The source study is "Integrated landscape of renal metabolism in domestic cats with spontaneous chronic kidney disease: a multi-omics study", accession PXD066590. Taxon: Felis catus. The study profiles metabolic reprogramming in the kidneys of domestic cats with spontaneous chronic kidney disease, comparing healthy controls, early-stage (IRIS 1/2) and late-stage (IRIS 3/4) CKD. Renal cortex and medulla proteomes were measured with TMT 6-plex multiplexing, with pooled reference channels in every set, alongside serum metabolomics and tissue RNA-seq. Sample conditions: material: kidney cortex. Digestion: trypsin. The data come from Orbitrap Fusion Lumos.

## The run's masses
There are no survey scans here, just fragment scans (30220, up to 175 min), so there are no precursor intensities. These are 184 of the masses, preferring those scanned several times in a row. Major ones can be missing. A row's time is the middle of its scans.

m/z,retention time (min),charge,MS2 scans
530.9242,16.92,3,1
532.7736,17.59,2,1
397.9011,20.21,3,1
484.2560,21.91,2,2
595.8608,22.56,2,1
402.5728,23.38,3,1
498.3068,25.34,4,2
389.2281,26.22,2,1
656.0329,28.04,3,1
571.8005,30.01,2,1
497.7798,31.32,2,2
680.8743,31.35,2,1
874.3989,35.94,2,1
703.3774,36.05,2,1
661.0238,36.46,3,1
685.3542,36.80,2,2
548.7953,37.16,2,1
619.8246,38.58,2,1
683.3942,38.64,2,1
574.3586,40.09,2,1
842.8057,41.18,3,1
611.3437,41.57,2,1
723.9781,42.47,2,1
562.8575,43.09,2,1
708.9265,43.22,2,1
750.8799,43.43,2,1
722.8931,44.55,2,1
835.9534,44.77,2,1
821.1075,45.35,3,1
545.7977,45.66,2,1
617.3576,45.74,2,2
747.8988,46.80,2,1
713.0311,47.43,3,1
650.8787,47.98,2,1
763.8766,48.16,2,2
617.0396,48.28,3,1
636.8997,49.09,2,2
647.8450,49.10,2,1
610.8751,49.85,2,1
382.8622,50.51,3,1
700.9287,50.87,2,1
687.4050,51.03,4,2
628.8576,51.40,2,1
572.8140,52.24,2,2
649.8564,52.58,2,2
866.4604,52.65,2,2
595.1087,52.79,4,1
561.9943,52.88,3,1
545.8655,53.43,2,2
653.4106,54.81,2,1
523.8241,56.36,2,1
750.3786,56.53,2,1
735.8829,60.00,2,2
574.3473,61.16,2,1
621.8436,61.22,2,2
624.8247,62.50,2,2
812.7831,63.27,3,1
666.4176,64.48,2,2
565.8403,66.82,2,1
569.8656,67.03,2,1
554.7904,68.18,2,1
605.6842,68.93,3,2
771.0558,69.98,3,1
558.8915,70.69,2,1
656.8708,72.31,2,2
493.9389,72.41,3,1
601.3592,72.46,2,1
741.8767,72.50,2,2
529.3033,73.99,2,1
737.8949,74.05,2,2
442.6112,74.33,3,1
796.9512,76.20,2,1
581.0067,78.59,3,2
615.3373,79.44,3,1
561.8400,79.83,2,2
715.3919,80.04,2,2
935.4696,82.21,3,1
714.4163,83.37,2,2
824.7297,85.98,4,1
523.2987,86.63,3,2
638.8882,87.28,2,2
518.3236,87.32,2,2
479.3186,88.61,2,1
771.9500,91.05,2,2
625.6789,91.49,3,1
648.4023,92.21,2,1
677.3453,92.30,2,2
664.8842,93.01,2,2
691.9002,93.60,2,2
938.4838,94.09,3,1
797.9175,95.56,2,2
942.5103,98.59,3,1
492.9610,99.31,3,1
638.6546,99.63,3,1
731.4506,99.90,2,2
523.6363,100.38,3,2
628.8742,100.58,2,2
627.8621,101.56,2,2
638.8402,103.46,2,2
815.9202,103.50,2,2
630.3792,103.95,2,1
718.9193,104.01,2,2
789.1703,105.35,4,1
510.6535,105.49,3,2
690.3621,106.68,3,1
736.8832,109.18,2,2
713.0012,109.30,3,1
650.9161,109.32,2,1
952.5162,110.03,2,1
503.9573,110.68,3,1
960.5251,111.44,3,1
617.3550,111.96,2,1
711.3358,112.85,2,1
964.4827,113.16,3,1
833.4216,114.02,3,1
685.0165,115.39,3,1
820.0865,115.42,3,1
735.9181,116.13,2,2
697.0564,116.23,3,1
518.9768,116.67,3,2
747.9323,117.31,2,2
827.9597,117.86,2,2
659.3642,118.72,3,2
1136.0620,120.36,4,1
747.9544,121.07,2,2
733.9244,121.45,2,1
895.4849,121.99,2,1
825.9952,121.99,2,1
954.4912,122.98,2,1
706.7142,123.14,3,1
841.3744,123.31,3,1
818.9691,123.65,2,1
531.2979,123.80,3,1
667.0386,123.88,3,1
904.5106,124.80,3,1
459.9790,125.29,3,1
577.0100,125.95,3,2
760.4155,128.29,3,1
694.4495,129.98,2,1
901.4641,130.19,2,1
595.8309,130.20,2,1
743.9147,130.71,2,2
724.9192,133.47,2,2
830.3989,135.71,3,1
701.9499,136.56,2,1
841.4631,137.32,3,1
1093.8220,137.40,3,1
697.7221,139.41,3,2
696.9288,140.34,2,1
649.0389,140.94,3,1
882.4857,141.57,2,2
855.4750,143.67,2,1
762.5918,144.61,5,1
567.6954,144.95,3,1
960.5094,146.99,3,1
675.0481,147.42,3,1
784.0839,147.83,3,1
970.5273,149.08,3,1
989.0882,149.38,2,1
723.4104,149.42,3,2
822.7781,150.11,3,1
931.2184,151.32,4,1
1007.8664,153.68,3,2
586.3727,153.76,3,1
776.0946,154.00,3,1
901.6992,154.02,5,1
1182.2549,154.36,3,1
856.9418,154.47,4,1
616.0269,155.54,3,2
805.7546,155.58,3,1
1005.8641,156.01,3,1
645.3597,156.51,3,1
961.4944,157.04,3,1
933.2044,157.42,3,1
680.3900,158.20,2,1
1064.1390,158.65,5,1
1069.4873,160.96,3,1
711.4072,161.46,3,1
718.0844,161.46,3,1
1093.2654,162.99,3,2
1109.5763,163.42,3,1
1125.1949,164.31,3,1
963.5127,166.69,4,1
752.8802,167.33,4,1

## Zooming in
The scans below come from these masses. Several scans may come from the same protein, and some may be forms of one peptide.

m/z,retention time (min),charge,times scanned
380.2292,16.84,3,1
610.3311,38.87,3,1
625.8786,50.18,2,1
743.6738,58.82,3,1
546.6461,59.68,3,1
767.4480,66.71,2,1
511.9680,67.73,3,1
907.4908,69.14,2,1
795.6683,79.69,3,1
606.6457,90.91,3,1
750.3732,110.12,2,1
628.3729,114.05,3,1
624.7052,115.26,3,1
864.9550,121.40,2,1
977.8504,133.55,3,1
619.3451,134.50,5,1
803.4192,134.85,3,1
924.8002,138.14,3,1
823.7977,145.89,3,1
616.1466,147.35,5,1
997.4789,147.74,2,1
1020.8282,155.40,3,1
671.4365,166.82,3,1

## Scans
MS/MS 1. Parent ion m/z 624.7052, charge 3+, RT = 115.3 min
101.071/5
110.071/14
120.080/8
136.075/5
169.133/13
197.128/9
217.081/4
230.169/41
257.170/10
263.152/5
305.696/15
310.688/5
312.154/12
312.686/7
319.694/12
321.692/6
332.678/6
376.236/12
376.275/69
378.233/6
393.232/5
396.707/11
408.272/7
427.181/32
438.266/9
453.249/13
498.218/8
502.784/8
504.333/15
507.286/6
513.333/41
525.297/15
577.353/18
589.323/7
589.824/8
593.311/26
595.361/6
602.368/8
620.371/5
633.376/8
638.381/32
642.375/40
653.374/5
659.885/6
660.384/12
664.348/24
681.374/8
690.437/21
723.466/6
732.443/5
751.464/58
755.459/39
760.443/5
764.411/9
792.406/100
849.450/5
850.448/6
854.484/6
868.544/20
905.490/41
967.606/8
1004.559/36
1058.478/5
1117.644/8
Annotation: [(101.071, "immonium Q"), (110.071, "immonium H"), (120.080, "immonium F"), (230.169, "tag ion"), (257.170, "y2^2"), (312.686, "y3-H2O^2"), (321.692, "y3^2"), (376.275, "y1"), (378.233, "y4^2"), (513.333, "y2"), (593.311, "b3"), (642.375, "y3"), (664.348, "b4"), (755.459, "y4"), (764.411, "a5"), (792.406, "b5"), (868.544, "y5"), (905.490, "b6"), (967.606, "y6"), (1004.559, "b7"), (1117.644, "b8")]
Sequence: [+229.1629]-TFDAQIVIIEHK[+229.1629]
Est. probability: 0.99

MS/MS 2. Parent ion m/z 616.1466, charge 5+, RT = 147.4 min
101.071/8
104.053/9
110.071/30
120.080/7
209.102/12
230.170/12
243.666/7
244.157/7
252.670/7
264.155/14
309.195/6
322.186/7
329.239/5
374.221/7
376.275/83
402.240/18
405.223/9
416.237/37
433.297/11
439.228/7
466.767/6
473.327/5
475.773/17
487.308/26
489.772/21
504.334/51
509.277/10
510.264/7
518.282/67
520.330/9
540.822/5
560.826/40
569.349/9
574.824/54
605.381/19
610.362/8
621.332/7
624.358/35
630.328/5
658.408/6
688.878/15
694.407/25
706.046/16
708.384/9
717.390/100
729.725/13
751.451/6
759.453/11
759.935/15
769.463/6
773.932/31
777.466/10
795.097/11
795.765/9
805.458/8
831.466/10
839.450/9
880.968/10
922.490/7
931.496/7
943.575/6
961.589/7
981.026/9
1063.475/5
Annotation: [(101.071, "immonium Q"), (104.053, "immonium M"), (110.071, "immonium H"), (120.080, "immonium F"), (209.102, "int(HA)"), (230.170, "tag ion"), (244.157, "y2-NH3^2"), (252.670, "y2^2"), (322.186, "int(HAI)"), (329.239, "b1"), (376.275, "y1"), (416.237, "b5^2"), (439.228, "int(TTVH)"), (487.308, "y2-NH3"), (489.772, "b6^2"), (504.334, "y2"), (509.277, "b7-H2O^2"), (518.282, "b7^2"), (540.822, "y8-H2O^2"), (574.824, "b8^2"), (605.381, "y3"), (624.358, "b9^2"), (658.408, "y4-H2O"), (688.878, "b10^2"), (694.407, "b4"), (706.046, "b17^3"), (708.384, "b11-H2O^2"), (717.390, "b11^2"), (729.725, "b18^3"), (759.453, "y5-H2O"), (773.932, "b12^2"), (777.466, "y5"), (795.097, "y20^3"), (831.466, "b5"), (839.450, "b13^2"), (880.968, "b14-H2O^2"), (931.496, "b15-H2O^2"), (943.575, "y7-H2O"), (961.589, "y7"), (981.026, "b16-H2O^2")]
Sequence: [+229.1629]-VIHDHFGIVEGLMTTVHAITATQK[+229.1629]
Est. probability: 0.99

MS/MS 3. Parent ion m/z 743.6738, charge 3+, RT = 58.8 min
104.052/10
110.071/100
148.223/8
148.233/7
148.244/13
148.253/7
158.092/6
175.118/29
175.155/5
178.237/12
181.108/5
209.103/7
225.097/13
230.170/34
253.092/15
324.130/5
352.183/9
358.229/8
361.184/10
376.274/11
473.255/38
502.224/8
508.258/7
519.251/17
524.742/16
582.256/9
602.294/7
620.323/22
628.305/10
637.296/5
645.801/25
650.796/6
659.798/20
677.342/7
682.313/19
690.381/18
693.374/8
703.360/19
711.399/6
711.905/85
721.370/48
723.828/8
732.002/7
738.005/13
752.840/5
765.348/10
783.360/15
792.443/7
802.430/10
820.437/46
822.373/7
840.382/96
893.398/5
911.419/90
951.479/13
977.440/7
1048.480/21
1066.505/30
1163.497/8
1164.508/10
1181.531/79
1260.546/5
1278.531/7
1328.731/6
Annotation: [(104.052, "immonium M"), (110.071, "immonium H"), (158.092, "y1-NH3"), (175.118, "y1"), (181.108, "int(HA-CO)"), (209.103, "int(HA)"), (225.097, "int(DH-CO)"), (230.170, "tag ion"), (253.092, "int(DH)"), (324.130, "int(DHA)"), (358.229, "b1"), (361.184, "y3"), (473.255, "b2"), (502.224, "y5-NH3"), (519.251, "y5"), (524.742, "y10^2"), (582.256, "y11^2"), (620.323, "b3"), (650.796, "b9-H2O^2"), (659.798, "b9^2"), (682.313, "y6"), (693.374, "a4"), (703.360, "b4-H2O"), (721.370, "b4"), (723.828, "b11^2"), (765.348, "y7-H2O"), (783.360, "y7"), (792.443, "a5"), (802.430, "b5-H2O"), (820.437, "b5"), (822.373, "y8-H2O"), (840.382, "y8"), (911.419, "y9"), (951.479, "b6"), (1048.480, "y10"), (1066.505, "b7"), (1163.497, "y11"), (1164.508, "b8-NH3"), (1181.531, "b8"), (1278.531, "y12")]
Sequence: [+229.1629]-QDFTVMDDHAGTYGTGER
Est. probability: 0.99

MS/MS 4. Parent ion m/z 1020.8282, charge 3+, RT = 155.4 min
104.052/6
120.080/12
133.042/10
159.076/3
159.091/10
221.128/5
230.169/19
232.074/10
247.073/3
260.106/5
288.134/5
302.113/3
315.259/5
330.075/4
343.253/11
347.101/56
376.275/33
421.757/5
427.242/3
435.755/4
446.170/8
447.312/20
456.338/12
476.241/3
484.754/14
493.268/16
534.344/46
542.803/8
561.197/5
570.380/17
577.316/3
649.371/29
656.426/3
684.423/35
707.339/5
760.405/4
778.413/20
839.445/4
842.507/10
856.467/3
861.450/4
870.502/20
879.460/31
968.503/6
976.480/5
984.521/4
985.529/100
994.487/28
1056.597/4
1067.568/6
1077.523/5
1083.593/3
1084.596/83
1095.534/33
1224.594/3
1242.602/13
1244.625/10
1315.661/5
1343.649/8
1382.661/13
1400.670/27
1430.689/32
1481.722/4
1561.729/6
Annotation: [(104.052, "immonium M"), (120.080, "immonium F"), (133.042, "immonium C(cam)"), (159.076, "int(GT)"), (159.091, "immonium W"), (230.169, "tag ion"), (232.074, "int(C[+57.0215]A)"), (247.073, "int(DM)"), (260.106, "int(VC[+57.0215])"), (302.113, "int(WD)"), (315.259, "a1"), (343.253, "b1"), (347.101, "int(C[+57.0215]AD)"), (376.275, "y1"), (446.170, "int(DVC[+57.0215]A)"), (447.312, "y2"), (456.338, "b2"), (534.344, "y3"), (570.380, "b3"), (649.371, "y4"), (656.426, "a4"), (684.423, "b4"), (760.405, "y5-H2O"), (778.413, "y5"), (842.507, "a5"), (861.450, "y6-H2O"), (870.502, "b5"), (879.460, "y6"), (968.503, "b6-NH3"), (976.480, "y7-H2O"), (985.529, "b6"), (994.487, "y7"), (1056.597, "a7"), (1067.568, "b7-NH3"), (1077.523, "y8-H2O"), (1084.596, "b7"), (1095.534, "y8"), (1224.594, "y9-H2O"), (1242.602, "y9"), (1244.625, "b8"), (1315.661, "b9"), (1343.649, "y10"), (1382.661, "y11-H2O"), (1400.670, "y11"), (1430.689, "b10"), (1481.722, "y12-H2O"), (1561.729, "b11")]
Sequence: [+229.1629]-LLNNWDVC[+57.0215]ADMVGTFTDTEDSAK[+229.1629]
Est. probability: 0.99

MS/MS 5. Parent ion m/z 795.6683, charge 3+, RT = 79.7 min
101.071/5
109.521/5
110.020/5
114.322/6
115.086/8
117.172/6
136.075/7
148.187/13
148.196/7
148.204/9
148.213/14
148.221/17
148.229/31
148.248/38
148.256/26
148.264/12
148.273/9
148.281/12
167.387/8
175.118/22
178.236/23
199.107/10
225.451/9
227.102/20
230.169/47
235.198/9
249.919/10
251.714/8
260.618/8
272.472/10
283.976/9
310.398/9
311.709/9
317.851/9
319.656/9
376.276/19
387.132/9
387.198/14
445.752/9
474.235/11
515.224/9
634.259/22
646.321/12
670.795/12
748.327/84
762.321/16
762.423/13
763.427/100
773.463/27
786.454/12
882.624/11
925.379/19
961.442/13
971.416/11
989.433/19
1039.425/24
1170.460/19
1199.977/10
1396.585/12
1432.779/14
Annotation: [(101.071, "immonium Q"), (136.075, "immonium Y"), (175.118, "y1"), (230.169, "tag ion"), (387.198, "y3"), (634.259, "y5"), (748.327, "b4"), (762.321, "y6"), (925.379, "y7"), (961.442, "a7"), (971.416, "b7-H2O"), (989.433, "b7"), (1039.425, "y8"), (1170.460, "y9")]
Sequence: [+229.1629]-WC[+57.0215]GDPGSPEMNYQSC[+57.0215]PDR
Est. probability: 0.99

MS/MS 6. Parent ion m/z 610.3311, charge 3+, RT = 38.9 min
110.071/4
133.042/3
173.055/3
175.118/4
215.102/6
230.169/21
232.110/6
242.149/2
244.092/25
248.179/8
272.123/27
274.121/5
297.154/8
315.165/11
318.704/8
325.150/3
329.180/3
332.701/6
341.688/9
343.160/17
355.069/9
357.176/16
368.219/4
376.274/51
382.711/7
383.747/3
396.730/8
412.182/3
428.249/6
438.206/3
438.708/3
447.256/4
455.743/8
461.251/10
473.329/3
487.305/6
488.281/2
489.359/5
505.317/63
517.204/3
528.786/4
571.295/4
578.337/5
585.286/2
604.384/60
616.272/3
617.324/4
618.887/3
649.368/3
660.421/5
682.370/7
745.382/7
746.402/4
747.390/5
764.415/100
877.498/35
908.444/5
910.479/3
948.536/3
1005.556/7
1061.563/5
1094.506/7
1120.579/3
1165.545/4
Annotation: [(110.071, "immonium H"), (230.169, "tag ion"), (341.688, "b4^2"), (376.274, "y1"), (455.743, "b6^2"), (489.359, "y2"), (585.286, "b9^2"), (660.421, "y4"), (682.370, "b4"), (910.479, "b6")]
Sequence: [+229.1629]-LHSDIDSGDGNIK[+229.1629]
Est. probability: 0.90

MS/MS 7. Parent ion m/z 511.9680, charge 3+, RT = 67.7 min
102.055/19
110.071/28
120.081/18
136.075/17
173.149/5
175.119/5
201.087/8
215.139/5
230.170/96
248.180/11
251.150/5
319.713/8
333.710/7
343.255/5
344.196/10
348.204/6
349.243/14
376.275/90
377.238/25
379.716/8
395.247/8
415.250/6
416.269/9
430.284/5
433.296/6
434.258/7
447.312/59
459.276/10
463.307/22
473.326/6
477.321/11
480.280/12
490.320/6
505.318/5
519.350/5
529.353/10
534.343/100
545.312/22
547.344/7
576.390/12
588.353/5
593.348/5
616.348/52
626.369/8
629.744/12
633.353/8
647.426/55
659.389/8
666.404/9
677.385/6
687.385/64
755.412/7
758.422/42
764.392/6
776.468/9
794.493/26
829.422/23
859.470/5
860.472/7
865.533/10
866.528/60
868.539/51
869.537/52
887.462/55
Annotation: [(102.055, "immonium E"), (201.087, "int(EA)"), (230.170, "tag ion"), (376.275, "y1"), (415.250, "y6-H2O^2"), (416.269, "b2"), (430.284, "y2-NH3"), (447.312, "y2"), (534.343, "y3"), (545.312, "b3"), (588.353, "a4"), (616.348, "b4"), (647.426, "y4"), (659.389, "a5"), (687.385, "b5"), (758.422, "b6"), (776.468, "y5"), (859.470, "a7"), (887.462, "b7")]
Sequence: [+229.1629]-SVEAAAELSAK[+229.1629]
Est. probability: 0.99

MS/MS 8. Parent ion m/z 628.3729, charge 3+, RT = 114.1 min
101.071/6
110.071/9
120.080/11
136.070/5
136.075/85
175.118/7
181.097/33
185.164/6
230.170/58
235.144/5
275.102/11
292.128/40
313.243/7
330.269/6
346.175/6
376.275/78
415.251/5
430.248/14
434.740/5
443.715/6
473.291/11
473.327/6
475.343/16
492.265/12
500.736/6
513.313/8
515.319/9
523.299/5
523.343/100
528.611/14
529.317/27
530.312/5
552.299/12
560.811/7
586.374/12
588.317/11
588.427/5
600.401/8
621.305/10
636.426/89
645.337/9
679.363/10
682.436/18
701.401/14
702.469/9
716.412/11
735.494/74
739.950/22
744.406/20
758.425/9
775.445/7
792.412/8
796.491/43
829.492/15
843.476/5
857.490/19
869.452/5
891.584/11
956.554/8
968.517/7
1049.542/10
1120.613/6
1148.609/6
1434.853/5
Annotation: [(101.071, "immonium Q"), (120.080, "immonium F"), (136.075, "immonium Y"), (230.170, "tag ion"), (275.102, "b2-NH3"), (292.128, "b2"), (376.275, "y1"), (430.248, "b5-H2O^2"), (473.291, "int(DK[+229.1629])"), (523.343, "y2"), (530.312, "int(K[+229.1629]DG)"), (586.374, "int(LDK[+229.1629])"), (588.317, "int(DK[+229.1629]D)"), (636.426, "y3"), (645.337, "int(DK[+229.1629]DG)"), (682.436, "y8^2"), (701.401, "int(LDK[+229.1629]D)"), (735.494, "y4"), (739.950, "y9^2"), (796.491, "y10^2"), (891.584, "y6"), (1049.542, "b7"), (1120.613, "a8"), (1148.609, "b8")]
Sequence: YQLDK[+229.1629]DGVVLFK[+229.1629]
Est. probability: 0.99

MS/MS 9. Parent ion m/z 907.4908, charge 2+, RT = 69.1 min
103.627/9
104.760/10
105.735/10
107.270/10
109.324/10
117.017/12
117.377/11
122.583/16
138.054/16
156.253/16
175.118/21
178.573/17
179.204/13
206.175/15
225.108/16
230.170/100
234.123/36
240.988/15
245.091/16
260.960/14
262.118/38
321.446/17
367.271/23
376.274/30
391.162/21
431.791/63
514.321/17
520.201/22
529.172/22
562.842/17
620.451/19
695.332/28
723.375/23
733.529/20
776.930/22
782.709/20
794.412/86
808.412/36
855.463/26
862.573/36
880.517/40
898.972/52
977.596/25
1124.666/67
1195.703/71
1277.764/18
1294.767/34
Annotation: [(230.170, "tag ion"), (234.123, "a2"), (245.091, "b2-NH3"), (262.118, "b2"), (376.274, "y1"), (391.162, "b3"), (520.201, "b4"), (562.842, "y5^2"), (733.529, "y2"), (776.930, "y9^2"), (862.573, "y3"), (898.972, "prec-NH3^2"), (977.596, "y4"), (1124.666, "y5"), (1195.703, "y6"), (1294.767, "y7")]
Sequence: NFEEVAFDEK[+229.1629]K[+229.1629]
Est. probability: 0.99

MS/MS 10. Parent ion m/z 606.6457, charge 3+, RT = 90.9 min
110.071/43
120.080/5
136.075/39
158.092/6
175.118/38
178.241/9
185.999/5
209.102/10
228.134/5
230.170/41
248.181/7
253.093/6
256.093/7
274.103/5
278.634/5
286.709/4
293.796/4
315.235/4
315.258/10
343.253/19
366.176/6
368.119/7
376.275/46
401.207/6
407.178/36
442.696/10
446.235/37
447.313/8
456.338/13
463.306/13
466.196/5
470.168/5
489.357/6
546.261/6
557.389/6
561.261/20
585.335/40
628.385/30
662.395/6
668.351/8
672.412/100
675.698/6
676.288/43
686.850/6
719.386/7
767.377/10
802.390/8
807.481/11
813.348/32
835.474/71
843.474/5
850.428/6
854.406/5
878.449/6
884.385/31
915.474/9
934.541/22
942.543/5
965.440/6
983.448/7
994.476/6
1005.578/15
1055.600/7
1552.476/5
Annotation: [(110.071, "immonium H"), (136.075, "immonium Y"), (158.092, "y1-NH3"), (175.118, "y1"), (209.102, "int(AH)"), (230.170, "tag ion"), (253.093, "int(HD)"), (315.258, "a1"), (343.253, "b1"), (368.119, "int(HDD)"), (407.178, "y7^2"), (442.696, "y8^2"), (446.235, "y4"), (456.338, "b2"), (557.389, "b3"), (561.261, "y5"), (672.412, "b4"), (676.288, "y6"), (686.850, "b10^2"), (807.481, "a5"), (813.348, "y7"), (835.474, "b5"), (884.385, "y8"), (934.541, "b6"), (965.440, "y9-H2O"), (983.448, "y9"), (1005.578, "b7")]
Sequence: [+229.1629]-LLTDYVAHDDVGDR
Est. probability: 0.99

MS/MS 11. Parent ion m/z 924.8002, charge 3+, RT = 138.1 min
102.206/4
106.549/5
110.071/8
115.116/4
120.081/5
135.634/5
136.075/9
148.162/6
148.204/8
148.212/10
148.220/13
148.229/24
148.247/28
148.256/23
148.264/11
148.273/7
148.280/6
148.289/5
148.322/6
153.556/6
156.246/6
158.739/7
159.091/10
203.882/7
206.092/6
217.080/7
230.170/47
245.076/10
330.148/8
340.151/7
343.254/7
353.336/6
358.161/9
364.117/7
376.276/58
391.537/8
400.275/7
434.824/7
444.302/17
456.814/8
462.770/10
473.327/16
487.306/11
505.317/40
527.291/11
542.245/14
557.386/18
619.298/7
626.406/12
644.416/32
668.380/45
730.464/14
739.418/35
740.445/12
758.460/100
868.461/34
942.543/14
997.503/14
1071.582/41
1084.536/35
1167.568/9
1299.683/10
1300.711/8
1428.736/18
Annotation: [(136.075, "immonium Y"), (217.080, "int(SE)"), (230.170, "tag ion"), (245.076, "int(DE)"), (340.151, "int(ELD-H2O)"), (343.254, "b1"), (358.161, "int(ELD)"), (364.117, "int(M[+15.9949]SE)"), (376.276, "y1"), (444.302, "b2"), (487.306, "y2-H2O"), (505.317, "y2"), (542.245, "int(PSELD)"), (557.386, "b3"), (626.406, "b4-H2O"), (644.416, "b4"), (668.380, "y3"), (730.464, "a5"), (739.418, "y4"), (740.445, "b5-H2O"), (758.460, "b5"), (868.461, "y5"), (942.543, "b7"), (997.503, "y6"), (1071.582, "b8"), (1084.536, "y7"), (1167.568, "y8-CH4SO"), (1428.736, "b11")]
Sequence: [+229.1629]-ITLSNPSELDELM[+15.9949]SEEAYEK[+229.1629]
Est. probability: 0.99

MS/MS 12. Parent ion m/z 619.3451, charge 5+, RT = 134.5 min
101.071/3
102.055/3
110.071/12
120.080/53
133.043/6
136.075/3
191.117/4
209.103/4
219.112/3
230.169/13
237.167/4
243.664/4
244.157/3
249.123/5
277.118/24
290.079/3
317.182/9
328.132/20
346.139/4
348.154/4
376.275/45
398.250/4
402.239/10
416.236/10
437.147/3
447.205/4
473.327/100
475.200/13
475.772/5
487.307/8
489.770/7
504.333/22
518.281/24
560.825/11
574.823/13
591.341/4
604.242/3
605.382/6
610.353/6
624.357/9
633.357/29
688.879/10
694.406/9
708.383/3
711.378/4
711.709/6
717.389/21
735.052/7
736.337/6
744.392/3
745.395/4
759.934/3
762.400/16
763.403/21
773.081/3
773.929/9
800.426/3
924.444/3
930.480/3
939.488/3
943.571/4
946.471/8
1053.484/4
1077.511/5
Compared with scan 2, the neutral mass is about 15.99 Da heavier. The peaks in common include scan 2's b8^2, b9^2, b10^2, b11^2, b12^2, y1, y2 and y3. Moved by the same mass, divided by the ion's charge: scan 2's b17^3 to 711.378, b18^3 to 735.052.
Annotation: [(101.071, "immonium Q"), (102.055, "immonium E"), (110.071, "immonium H"), (120.080, "immonium F"), (209.103, "int(HA)"), (230.169, "tag ion"), (244.157, "y2-NH3^2"), (376.275, "y1"), (416.236, "b5^2"), (487.307, "y2-NH3"), (489.770, "b6^2"), (504.333, "y2"), (518.281, "b7^2"), (574.823, "b8^2"), (605.382, "y3"), (624.357, "b9^2"), (688.879, "b10^2"), (694.406, "b4"), (708.383, "b11-H2O^2"), (711.378, "b17^3"), (711.709, "b17^3 M+1"), (717.389, "b11^2"), (735.052, "b18^3"), (773.929, "b12^2"), (939.488, "b15-H2O^2"), (943.571, "y7-H2O")]
Sequence: [+229.1629]-VIHDHFGIVEGLM[+15.9949]TTVHAITATQK[+229.1629]
Est. probability: 0.99

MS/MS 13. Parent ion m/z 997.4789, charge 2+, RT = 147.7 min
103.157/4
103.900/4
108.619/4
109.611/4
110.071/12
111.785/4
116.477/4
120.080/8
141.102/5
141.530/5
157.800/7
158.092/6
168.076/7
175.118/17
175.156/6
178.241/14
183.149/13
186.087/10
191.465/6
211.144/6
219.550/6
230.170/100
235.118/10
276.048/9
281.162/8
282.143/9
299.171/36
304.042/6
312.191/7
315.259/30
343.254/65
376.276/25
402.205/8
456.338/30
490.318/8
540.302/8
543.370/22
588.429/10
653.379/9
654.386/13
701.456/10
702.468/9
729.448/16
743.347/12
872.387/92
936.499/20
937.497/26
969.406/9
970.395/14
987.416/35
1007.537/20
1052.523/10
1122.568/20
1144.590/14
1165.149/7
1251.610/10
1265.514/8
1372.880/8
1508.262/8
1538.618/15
Annotation: [(120.080, "immonium F"), (158.092, "y1-NH3"), (175.118, "y1"), (230.170, "tag ion"), (315.259, "a1"), (343.254, "b1"), (456.338, "b2"), (543.370, "b3"), (701.456, "a4"), (729.448, "b4"), (743.347, "y6"), (872.387, "y7"), (969.406, "y8-H2O"), (970.395, "y8-NH3"), (987.416, "y8"), (1007.537, "b6"), (1122.568, "b7"), (1251.610, "b8"), (1265.514, "y10"), (1538.618, "y12")]
Sequence: [+229.1629]-LISWYDN[+0.9840]EFGYSNR
Est. probability: 0.99

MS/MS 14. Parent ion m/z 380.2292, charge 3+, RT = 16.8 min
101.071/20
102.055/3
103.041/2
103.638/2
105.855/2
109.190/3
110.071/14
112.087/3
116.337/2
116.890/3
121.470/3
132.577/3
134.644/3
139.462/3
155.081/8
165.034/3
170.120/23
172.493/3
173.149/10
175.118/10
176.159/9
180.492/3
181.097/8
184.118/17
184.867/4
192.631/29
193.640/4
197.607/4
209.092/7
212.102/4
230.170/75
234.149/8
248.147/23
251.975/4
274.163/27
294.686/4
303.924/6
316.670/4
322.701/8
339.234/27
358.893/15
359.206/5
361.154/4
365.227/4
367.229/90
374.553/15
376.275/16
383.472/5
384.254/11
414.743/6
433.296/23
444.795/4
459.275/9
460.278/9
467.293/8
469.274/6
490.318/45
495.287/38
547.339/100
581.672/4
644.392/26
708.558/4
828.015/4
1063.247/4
Annotation: [(101.071, "immonium Q"), (110.071, "immonium H"), (155.081, "int(PG)"), (184.118, "b1^2"), (212.102, "int(PGG)"), (230.170, "tag ion"), (248.147, "b2^2"), (316.670, "b4-NH3^2"), (322.701, "y5^2"), (339.234, "a1"), (367.229, "b1"), (374.553, "prec-NH3^3"), (376.275, "y1"), (433.296, "y2"), (467.293, "a2"), (490.318, "y3"), (495.287, "b2"), (547.339, "y4"), (644.392, "y5")]
Sequence: [+229.1629]-HQPGGGK[+229.1629]
Est. probability: 0.99

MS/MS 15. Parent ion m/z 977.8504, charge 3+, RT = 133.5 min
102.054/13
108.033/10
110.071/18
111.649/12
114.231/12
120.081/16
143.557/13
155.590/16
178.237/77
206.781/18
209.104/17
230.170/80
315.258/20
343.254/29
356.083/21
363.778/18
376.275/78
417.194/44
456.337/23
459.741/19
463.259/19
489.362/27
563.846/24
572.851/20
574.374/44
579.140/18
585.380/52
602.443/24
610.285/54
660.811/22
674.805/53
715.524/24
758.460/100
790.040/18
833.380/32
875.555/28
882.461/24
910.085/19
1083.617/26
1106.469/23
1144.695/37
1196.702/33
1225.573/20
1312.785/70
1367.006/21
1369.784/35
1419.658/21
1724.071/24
Annotation: [(102.054, "immonium E"), (110.071, "immonium H"), (120.081, "immonium F"), (230.170, "tag ion"), (376.275, "y1"), (417.194, "b5^2"), (489.362, "y2"), (563.846, "y8-H2O^2"), (572.851, "y8^2"), (602.443, "y3"), (610.285, "b9^2"), (674.805, "b10^2"), (715.524, "y4"), (833.380, "b5"), (875.555, "y5"), (882.461, "b6-CH4SO"), (1144.695, "y8"), (1312.785, "y10")]
Sequence: [+229.1629]-HM[+15.9949]GFDISEGEVTAPAPATC[+57.0215]LILK[+229.1629]
Est. probability: 0.90

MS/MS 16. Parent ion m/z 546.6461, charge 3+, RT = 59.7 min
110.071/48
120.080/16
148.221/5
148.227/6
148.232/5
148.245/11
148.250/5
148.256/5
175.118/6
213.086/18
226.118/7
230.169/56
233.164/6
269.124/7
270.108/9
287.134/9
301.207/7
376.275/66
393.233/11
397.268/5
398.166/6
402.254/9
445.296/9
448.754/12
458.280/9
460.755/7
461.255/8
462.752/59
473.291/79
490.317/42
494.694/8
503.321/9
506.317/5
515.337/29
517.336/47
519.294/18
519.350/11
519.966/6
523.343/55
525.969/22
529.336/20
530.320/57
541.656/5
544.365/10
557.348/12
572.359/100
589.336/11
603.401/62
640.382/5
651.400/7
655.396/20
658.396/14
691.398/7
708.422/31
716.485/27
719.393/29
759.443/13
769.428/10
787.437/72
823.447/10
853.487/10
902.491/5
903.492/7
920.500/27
Annotation: [(230.169, "tag ion"), (376.275, "y1"), (603.401, "y3"), (823.447, "b6"), (902.491, "b7-H2O"), (903.492, "b7-NH3"), (920.500, "b7")]
Sequence: [+229.1629]-DPNGLPPDVQK[+229.1629]
Est. probability: 0.85
Looks chimeric with: [+229.1629]-EVVTEHLINK[+229.1629] (3+, m/z 547.33): b2 458.280, y2 490.317, b3 557.348, b4 658.396, y4 716.485, b5 787.437

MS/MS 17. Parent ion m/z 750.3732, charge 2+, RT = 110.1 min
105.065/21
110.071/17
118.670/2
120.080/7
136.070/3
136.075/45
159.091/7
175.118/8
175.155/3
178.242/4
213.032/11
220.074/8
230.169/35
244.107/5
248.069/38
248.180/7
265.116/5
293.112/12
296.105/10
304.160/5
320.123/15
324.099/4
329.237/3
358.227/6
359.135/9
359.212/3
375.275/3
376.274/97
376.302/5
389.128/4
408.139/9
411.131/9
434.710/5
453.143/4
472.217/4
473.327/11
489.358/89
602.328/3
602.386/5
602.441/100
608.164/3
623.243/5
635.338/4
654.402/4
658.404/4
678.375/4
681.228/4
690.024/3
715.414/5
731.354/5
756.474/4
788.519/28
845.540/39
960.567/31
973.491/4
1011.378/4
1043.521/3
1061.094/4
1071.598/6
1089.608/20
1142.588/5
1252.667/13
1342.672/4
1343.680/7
Annotation: [(136.075, "immonium Y"), (159.091, "immonium W"), (220.074, "a2"), (230.169, "tag ion"), (244.107, "int(GW)"), (248.069, "b2"), (265.116, "int(YE-CO)"), (293.112, "int(YE)"), (296.105, "int(C[+57.0215]Y-CO)"), (324.099, "int(C[+57.0215]Y)"), (359.135, "int(DGW)"), (376.274, "y1"), (408.139, "int(YED)"), (411.131, "b3"), (453.143, "int(C[+57.0215]YE)"), (472.217, "int(DGWL)"), (489.358, "y2"), (602.441, "y3"), (788.519, "y4"), (845.540, "y5"), (960.567, "y6"), (1011.378, "b8"), (1071.598, "y7-H2O"), (1089.608, "y7"), (1252.667, "y8")]
Sequence: SC[+57.0215]YEDGWLIK[+229.1629]
Est. probability: 0.99

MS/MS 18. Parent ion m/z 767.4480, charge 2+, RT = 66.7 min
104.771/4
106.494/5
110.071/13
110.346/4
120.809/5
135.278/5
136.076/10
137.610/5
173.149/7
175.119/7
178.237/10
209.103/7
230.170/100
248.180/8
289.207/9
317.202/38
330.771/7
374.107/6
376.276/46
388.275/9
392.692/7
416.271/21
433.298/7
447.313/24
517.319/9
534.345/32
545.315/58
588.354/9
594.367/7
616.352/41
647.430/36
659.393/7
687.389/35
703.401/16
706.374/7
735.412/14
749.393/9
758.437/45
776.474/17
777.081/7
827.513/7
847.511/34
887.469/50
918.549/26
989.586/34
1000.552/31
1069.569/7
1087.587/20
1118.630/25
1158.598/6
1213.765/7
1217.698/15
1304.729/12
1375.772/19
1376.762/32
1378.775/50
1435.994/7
The same neutral mass as scan 7, in a different charge state. Shared peaks include scan 7's b4, b5, b7, y1, y2, y3, y4 and y5.
Annotation: [(230.170, "tag ion"), (289.207, "a1"), (317.202, "b1"), (376.276, "y1"), (388.275, "a2"), (416.271, "b2"), (447.313, "y2"), (517.319, "a3"), (534.345, "y3"), (545.315, "b3"), (588.354, "a4"), (616.352, "b4"), (647.430, "y4"), (659.393, "a5"), (687.389, "b5"), (776.474, "y5"), (847.511, "y6"), (887.469, "b7"), (918.549, "y7"), (989.586, "y8"), (1000.552, "b8"), (1069.569, "b9-H2O"), (1087.587, "b9"), (1118.630, "y9"), (1217.698, "y10")]
Sequence: [+229.1629]-SVEAAAELSAK[+229.1629]
Est. probability: 0.99

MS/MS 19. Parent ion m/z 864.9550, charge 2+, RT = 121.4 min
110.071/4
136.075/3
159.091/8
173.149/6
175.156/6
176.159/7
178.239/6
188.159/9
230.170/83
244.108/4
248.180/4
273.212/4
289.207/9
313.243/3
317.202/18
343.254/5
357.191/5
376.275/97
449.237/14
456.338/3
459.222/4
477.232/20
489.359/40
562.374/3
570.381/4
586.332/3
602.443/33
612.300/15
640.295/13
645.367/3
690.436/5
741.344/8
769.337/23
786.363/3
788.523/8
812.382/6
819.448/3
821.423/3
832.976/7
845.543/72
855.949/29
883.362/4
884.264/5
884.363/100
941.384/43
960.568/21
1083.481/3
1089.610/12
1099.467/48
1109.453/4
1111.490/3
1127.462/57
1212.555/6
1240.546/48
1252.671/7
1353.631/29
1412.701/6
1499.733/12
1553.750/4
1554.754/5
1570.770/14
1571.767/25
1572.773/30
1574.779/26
Compared with scan 17, this peptide measures about 229.16 Da heavier. The peaks in common include that scan's y1, y2, y3, y4, y5, y6, y7 and y8. Shifted by that mass: scan 17's b2 to 477.232, b3 to 640.295, b8 to 1240.546.
Annotation: [(136.075, "immonium Y"), (159.091, "immonium W"), (230.170, "tag ion"), (244.108, "int(GW)"), (289.207, "a1"), (317.202, "b1"), (357.191, "int(GWL)"), (376.275, "y1"), (449.237, "a2"), (459.222, "b2-H2O"), (477.232, "b2"), (489.359, "y2"), (602.443, "y3"), (612.300, "a3"), (640.295, "b3"), (741.344, "a4"), (769.337, "b4"), (788.523, "y4"), (845.543, "y5"), (855.949, "prec-H2O^2"), (884.363, "b5"), (941.384, "b6"), (960.568, "y6"), (1089.610, "y7"), (1099.467, "a7"), (1109.453, "b7-H2O"), (1127.462, "b7"), (1212.555, "a8"), (1240.546, "b8"), (1252.671, "y8"), (1353.631, "b9"), (1412.701, "y9")]
Sequence: [+229.1629]-SC[+57.0215]YEDGWLIK[+229.1629]
Est. probability: 0.99

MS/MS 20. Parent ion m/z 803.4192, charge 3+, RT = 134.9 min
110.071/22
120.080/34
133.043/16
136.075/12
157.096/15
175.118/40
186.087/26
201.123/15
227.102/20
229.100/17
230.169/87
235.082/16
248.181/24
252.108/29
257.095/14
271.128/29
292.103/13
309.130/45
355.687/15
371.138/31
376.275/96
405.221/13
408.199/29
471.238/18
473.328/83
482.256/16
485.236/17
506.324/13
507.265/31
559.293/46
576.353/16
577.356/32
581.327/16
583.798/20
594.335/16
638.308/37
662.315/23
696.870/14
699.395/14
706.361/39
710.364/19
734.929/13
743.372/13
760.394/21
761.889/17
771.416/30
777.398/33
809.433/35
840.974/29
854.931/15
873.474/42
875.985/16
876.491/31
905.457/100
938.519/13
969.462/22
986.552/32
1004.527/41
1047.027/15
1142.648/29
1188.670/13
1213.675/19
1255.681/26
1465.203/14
Annotation: [(110.071, "immonium H"), (133.043, "immonium C(cam)"), (175.118, "y1"), (230.169, "tag ion"), (355.687, "b4^2"), (405.221, "b5^2"), (482.256, "b2"), (485.236, "b6^2"), (581.327, "b3"), (662.315, "b10^2"), (710.364, "b4"), (743.372, "y6-NH3"), (760.394, "y6"), (809.433, "b5"), (873.474, "y7"), (905.457, "y16-H2O^2"), (969.462, "b6"), (986.552, "y8"), (1142.648, "y10"), (1213.675, "y11")]
Sequence: [+229.1629]-DHVEVC[+57.0215]PEAGVIIQELSQR
Est. probability: 0.99

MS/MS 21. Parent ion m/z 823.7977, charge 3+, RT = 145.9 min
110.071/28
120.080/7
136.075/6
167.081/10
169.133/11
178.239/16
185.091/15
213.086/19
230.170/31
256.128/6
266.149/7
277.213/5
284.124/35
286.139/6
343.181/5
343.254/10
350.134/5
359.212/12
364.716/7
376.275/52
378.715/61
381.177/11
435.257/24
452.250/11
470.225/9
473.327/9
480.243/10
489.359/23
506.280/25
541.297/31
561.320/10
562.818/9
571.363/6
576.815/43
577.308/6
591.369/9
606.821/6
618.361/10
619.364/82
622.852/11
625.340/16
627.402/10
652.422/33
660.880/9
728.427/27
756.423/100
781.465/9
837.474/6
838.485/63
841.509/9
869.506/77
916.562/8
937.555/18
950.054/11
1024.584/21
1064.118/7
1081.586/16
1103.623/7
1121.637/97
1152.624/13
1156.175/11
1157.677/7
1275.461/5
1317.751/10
Annotation: [(110.071, "immonium H"), (120.080, "immonium F"), (136.075, "immonium Y"), (167.081, "int(PS-H2O)"), (185.091, "int(PS)"), (213.086, "int(PD)"), (230.170, "tag ion"), (284.124, "int(PDA)"), (286.139, "int(VGE)"), (350.134, "int(GEY)"), (359.212, "b1"), (376.275, "y1"), (378.715, "b4^2"), (381.177, "int(PDAP)"), (435.257, "b5^2"), (470.225, "int(PSVGE)"), (480.243, "int(PDAPV)"), (489.359, "y2"), (506.280, "b2"), (541.297, "b7^2"), (561.320, "y8^2"), (576.815, "b8^2"), (591.369, "a3"), (619.364, "b3"), (625.340, "b9^2"), (652.422, "y3"), (728.427, "a4"), (756.423, "b4"), (781.465, "y4"), (838.485, "y5"), (841.509, "a5"), (869.506, "b5"), (937.555, "y6"), (1024.584, "y7"), (1081.586, "b7"), (1103.623, "y8-H2O"), (1121.637, "y8"), (1152.624, "b8"), (1317.751, "y10")]
Sequence: [+229.1629]-EFLHLPDAPVPSVGEYLK[+229.1629]
Est. probability: 0.99

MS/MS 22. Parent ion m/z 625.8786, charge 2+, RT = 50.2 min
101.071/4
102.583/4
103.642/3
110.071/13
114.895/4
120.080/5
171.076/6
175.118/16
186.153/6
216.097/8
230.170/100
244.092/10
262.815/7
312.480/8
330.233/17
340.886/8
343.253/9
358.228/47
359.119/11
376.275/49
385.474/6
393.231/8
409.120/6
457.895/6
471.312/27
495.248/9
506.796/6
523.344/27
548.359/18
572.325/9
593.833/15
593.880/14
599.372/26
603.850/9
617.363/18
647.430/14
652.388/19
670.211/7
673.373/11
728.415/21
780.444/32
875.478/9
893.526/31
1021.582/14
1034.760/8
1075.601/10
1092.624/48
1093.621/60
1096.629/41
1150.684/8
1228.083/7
Annotation: [(120.080, "immonium F"), (230.170, "tag ion"), (376.275, "y1"), (523.344, "y2"), (599.372, "b4"), (617.363, "prec-NH3^2"), (652.388, "y3"), (728.415, "b5"), (875.478, "b6")]
Sequence: SPK[+229.1629]GEFK[+229.1629]
Est. probability: 0.60
Other candidates: [+229.1629]-LAQDAFK[+229.1629] - 0.25

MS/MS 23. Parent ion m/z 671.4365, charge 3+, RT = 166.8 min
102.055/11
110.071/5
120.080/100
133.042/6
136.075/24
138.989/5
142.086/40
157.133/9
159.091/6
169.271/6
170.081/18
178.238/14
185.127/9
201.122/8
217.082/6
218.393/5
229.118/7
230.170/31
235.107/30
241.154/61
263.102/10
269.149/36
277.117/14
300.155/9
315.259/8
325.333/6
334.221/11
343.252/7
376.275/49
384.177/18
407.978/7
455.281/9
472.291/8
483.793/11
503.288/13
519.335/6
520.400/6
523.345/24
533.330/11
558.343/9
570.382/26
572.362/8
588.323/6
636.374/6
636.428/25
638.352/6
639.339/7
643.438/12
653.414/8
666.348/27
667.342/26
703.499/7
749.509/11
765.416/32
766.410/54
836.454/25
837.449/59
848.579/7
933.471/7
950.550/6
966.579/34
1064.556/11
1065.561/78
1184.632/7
Annotation: [(102.055, "immonium E"), (120.080, "immonium F"), (230.170, "tag ion"), (300.155, "int(LEG)"), (376.275, "y1"), (523.345, "y2"), (570.382, "b3"), (636.428, "y3"), (749.509, "y4"), (848.579, "y5"), (966.579, "b7")]
Sequence: [+229.1629]-VLQPLEGVVVIIFK[+229.1629]
Est. probability: 0.99

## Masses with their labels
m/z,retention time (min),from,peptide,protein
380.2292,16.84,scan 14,[+229.1629]-HQPGGGK[+229.1629],MAPT
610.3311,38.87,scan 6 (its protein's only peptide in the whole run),[+229.1629]-LHSDIDSGDGNIK[+229.1629],CDH11 (rests on one peptide)
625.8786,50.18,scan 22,SPK[+229.1629]GEFK[+229.1629] (uncertain),"CLINT1, if the peptide is right"
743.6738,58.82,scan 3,[+229.1629]-QDFTVMDDHAGTYGTGER,MAPT
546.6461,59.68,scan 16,[+229.1629]-DPNGLPPDVQK[+229.1629],RBP4
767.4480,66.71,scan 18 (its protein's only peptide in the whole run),[+229.1629]-SVEAAAELSAK[+229.1629],DBP (rests on one peptide)
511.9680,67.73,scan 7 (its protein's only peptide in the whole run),[+229.1629]-SVEAAAELSAK[+229.1629],DBP (rests on one peptide)
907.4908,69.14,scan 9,NFEEVAFDEK[+229.1629]K[+229.1629],P4HB
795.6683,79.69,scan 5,[+229.1629]-WC[+57.0215]GDPGSPEMNYQSC[+57.0215]PDR,CD38
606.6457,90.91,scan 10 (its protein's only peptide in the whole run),[+229.1629]-LLTDYVAHDDVGDR,ITIH5 (rests on one peptide)
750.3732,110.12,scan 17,SC[+57.0215]YEDGWLIK[+229.1629],GCSH
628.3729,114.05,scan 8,YQLDK[+229.1629]DGVVLFK[+229.1629],P4HB
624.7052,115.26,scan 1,[+229.1629]-TFDAQIVIIEHK[+229.1629],GSPT1
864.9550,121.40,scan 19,[+229.1629]-SC[+57.0215]YEDGWLIK[+229.1629],GCSH
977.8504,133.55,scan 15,[+229.1629]-HM[+15.9949]GFDISEGEVTAPAPATC[+57.0215]LILK[+229.1629],LHPP
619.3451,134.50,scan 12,[+229.1629]-VIHDHFGIVEGLM[+15.9949]TTVHAITATQK[+229.1629],GAPDH
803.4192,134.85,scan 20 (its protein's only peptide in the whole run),[+229.1629]-DHVEVC[+57.0215]PEAGVIIQELSQR,NDUFAF7 (rests on one peptide)
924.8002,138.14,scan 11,[+229.1629]-ITLSNPSELDELM[+15.9949]SEEAYEK[+229.1629],GCSH
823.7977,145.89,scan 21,[+229.1629]-EFLHLPDAPVPSVGEYLK[+229.1629],PAOX
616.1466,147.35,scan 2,[+229.1629]-VIHDHFGIVEGLMTTVHAITATQK[+229.1629],GAPDH
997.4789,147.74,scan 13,[+229.1629]-LISWYDN[+0.9840]EFGYSNR,GAPDH
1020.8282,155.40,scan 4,[+229.1629]-LLNNWDVC[+57.0215]ADMVGTFTDTEDSAK[+229.1629],RBP4
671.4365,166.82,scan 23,[+229.1629]-VLQPLEGVVVIIFK[+229.1629],ALCAM

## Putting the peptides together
- Scans 2, 12 and 13: 2 peptides of Glyceraldehyde-3-phosphate dehydrogenase (GAPDH, Q9N2D5). These scans cover residues 161-184 and 308-321 of its 333 residues.
- Scans 3 and 14: 2 peptides of Microtubule-associated protein (MAPT, A0ABI7XER1). These scans cover residues 6-23 and 273-279 of its 446 residues.
- Scans 4 and 16: 2 peptides of Retinol binding protein 4 (RBP4, M5AXY1). These scans cover residues 81-103 and 158-168 of its 201 residues.
- Scans 8 and 9: 2 peptides of Protein disulfide-isomerase (P4HB, A0ABI7YP54). These scans cover residues 198-209 and 378-388 of its 510 residues.
- Scans 11, 17 and 19: 2 peptides of Glycine cleavage system H protein (GCSH, A0ABI7WT39). These scans cover residues 182-211 of its 218 residues.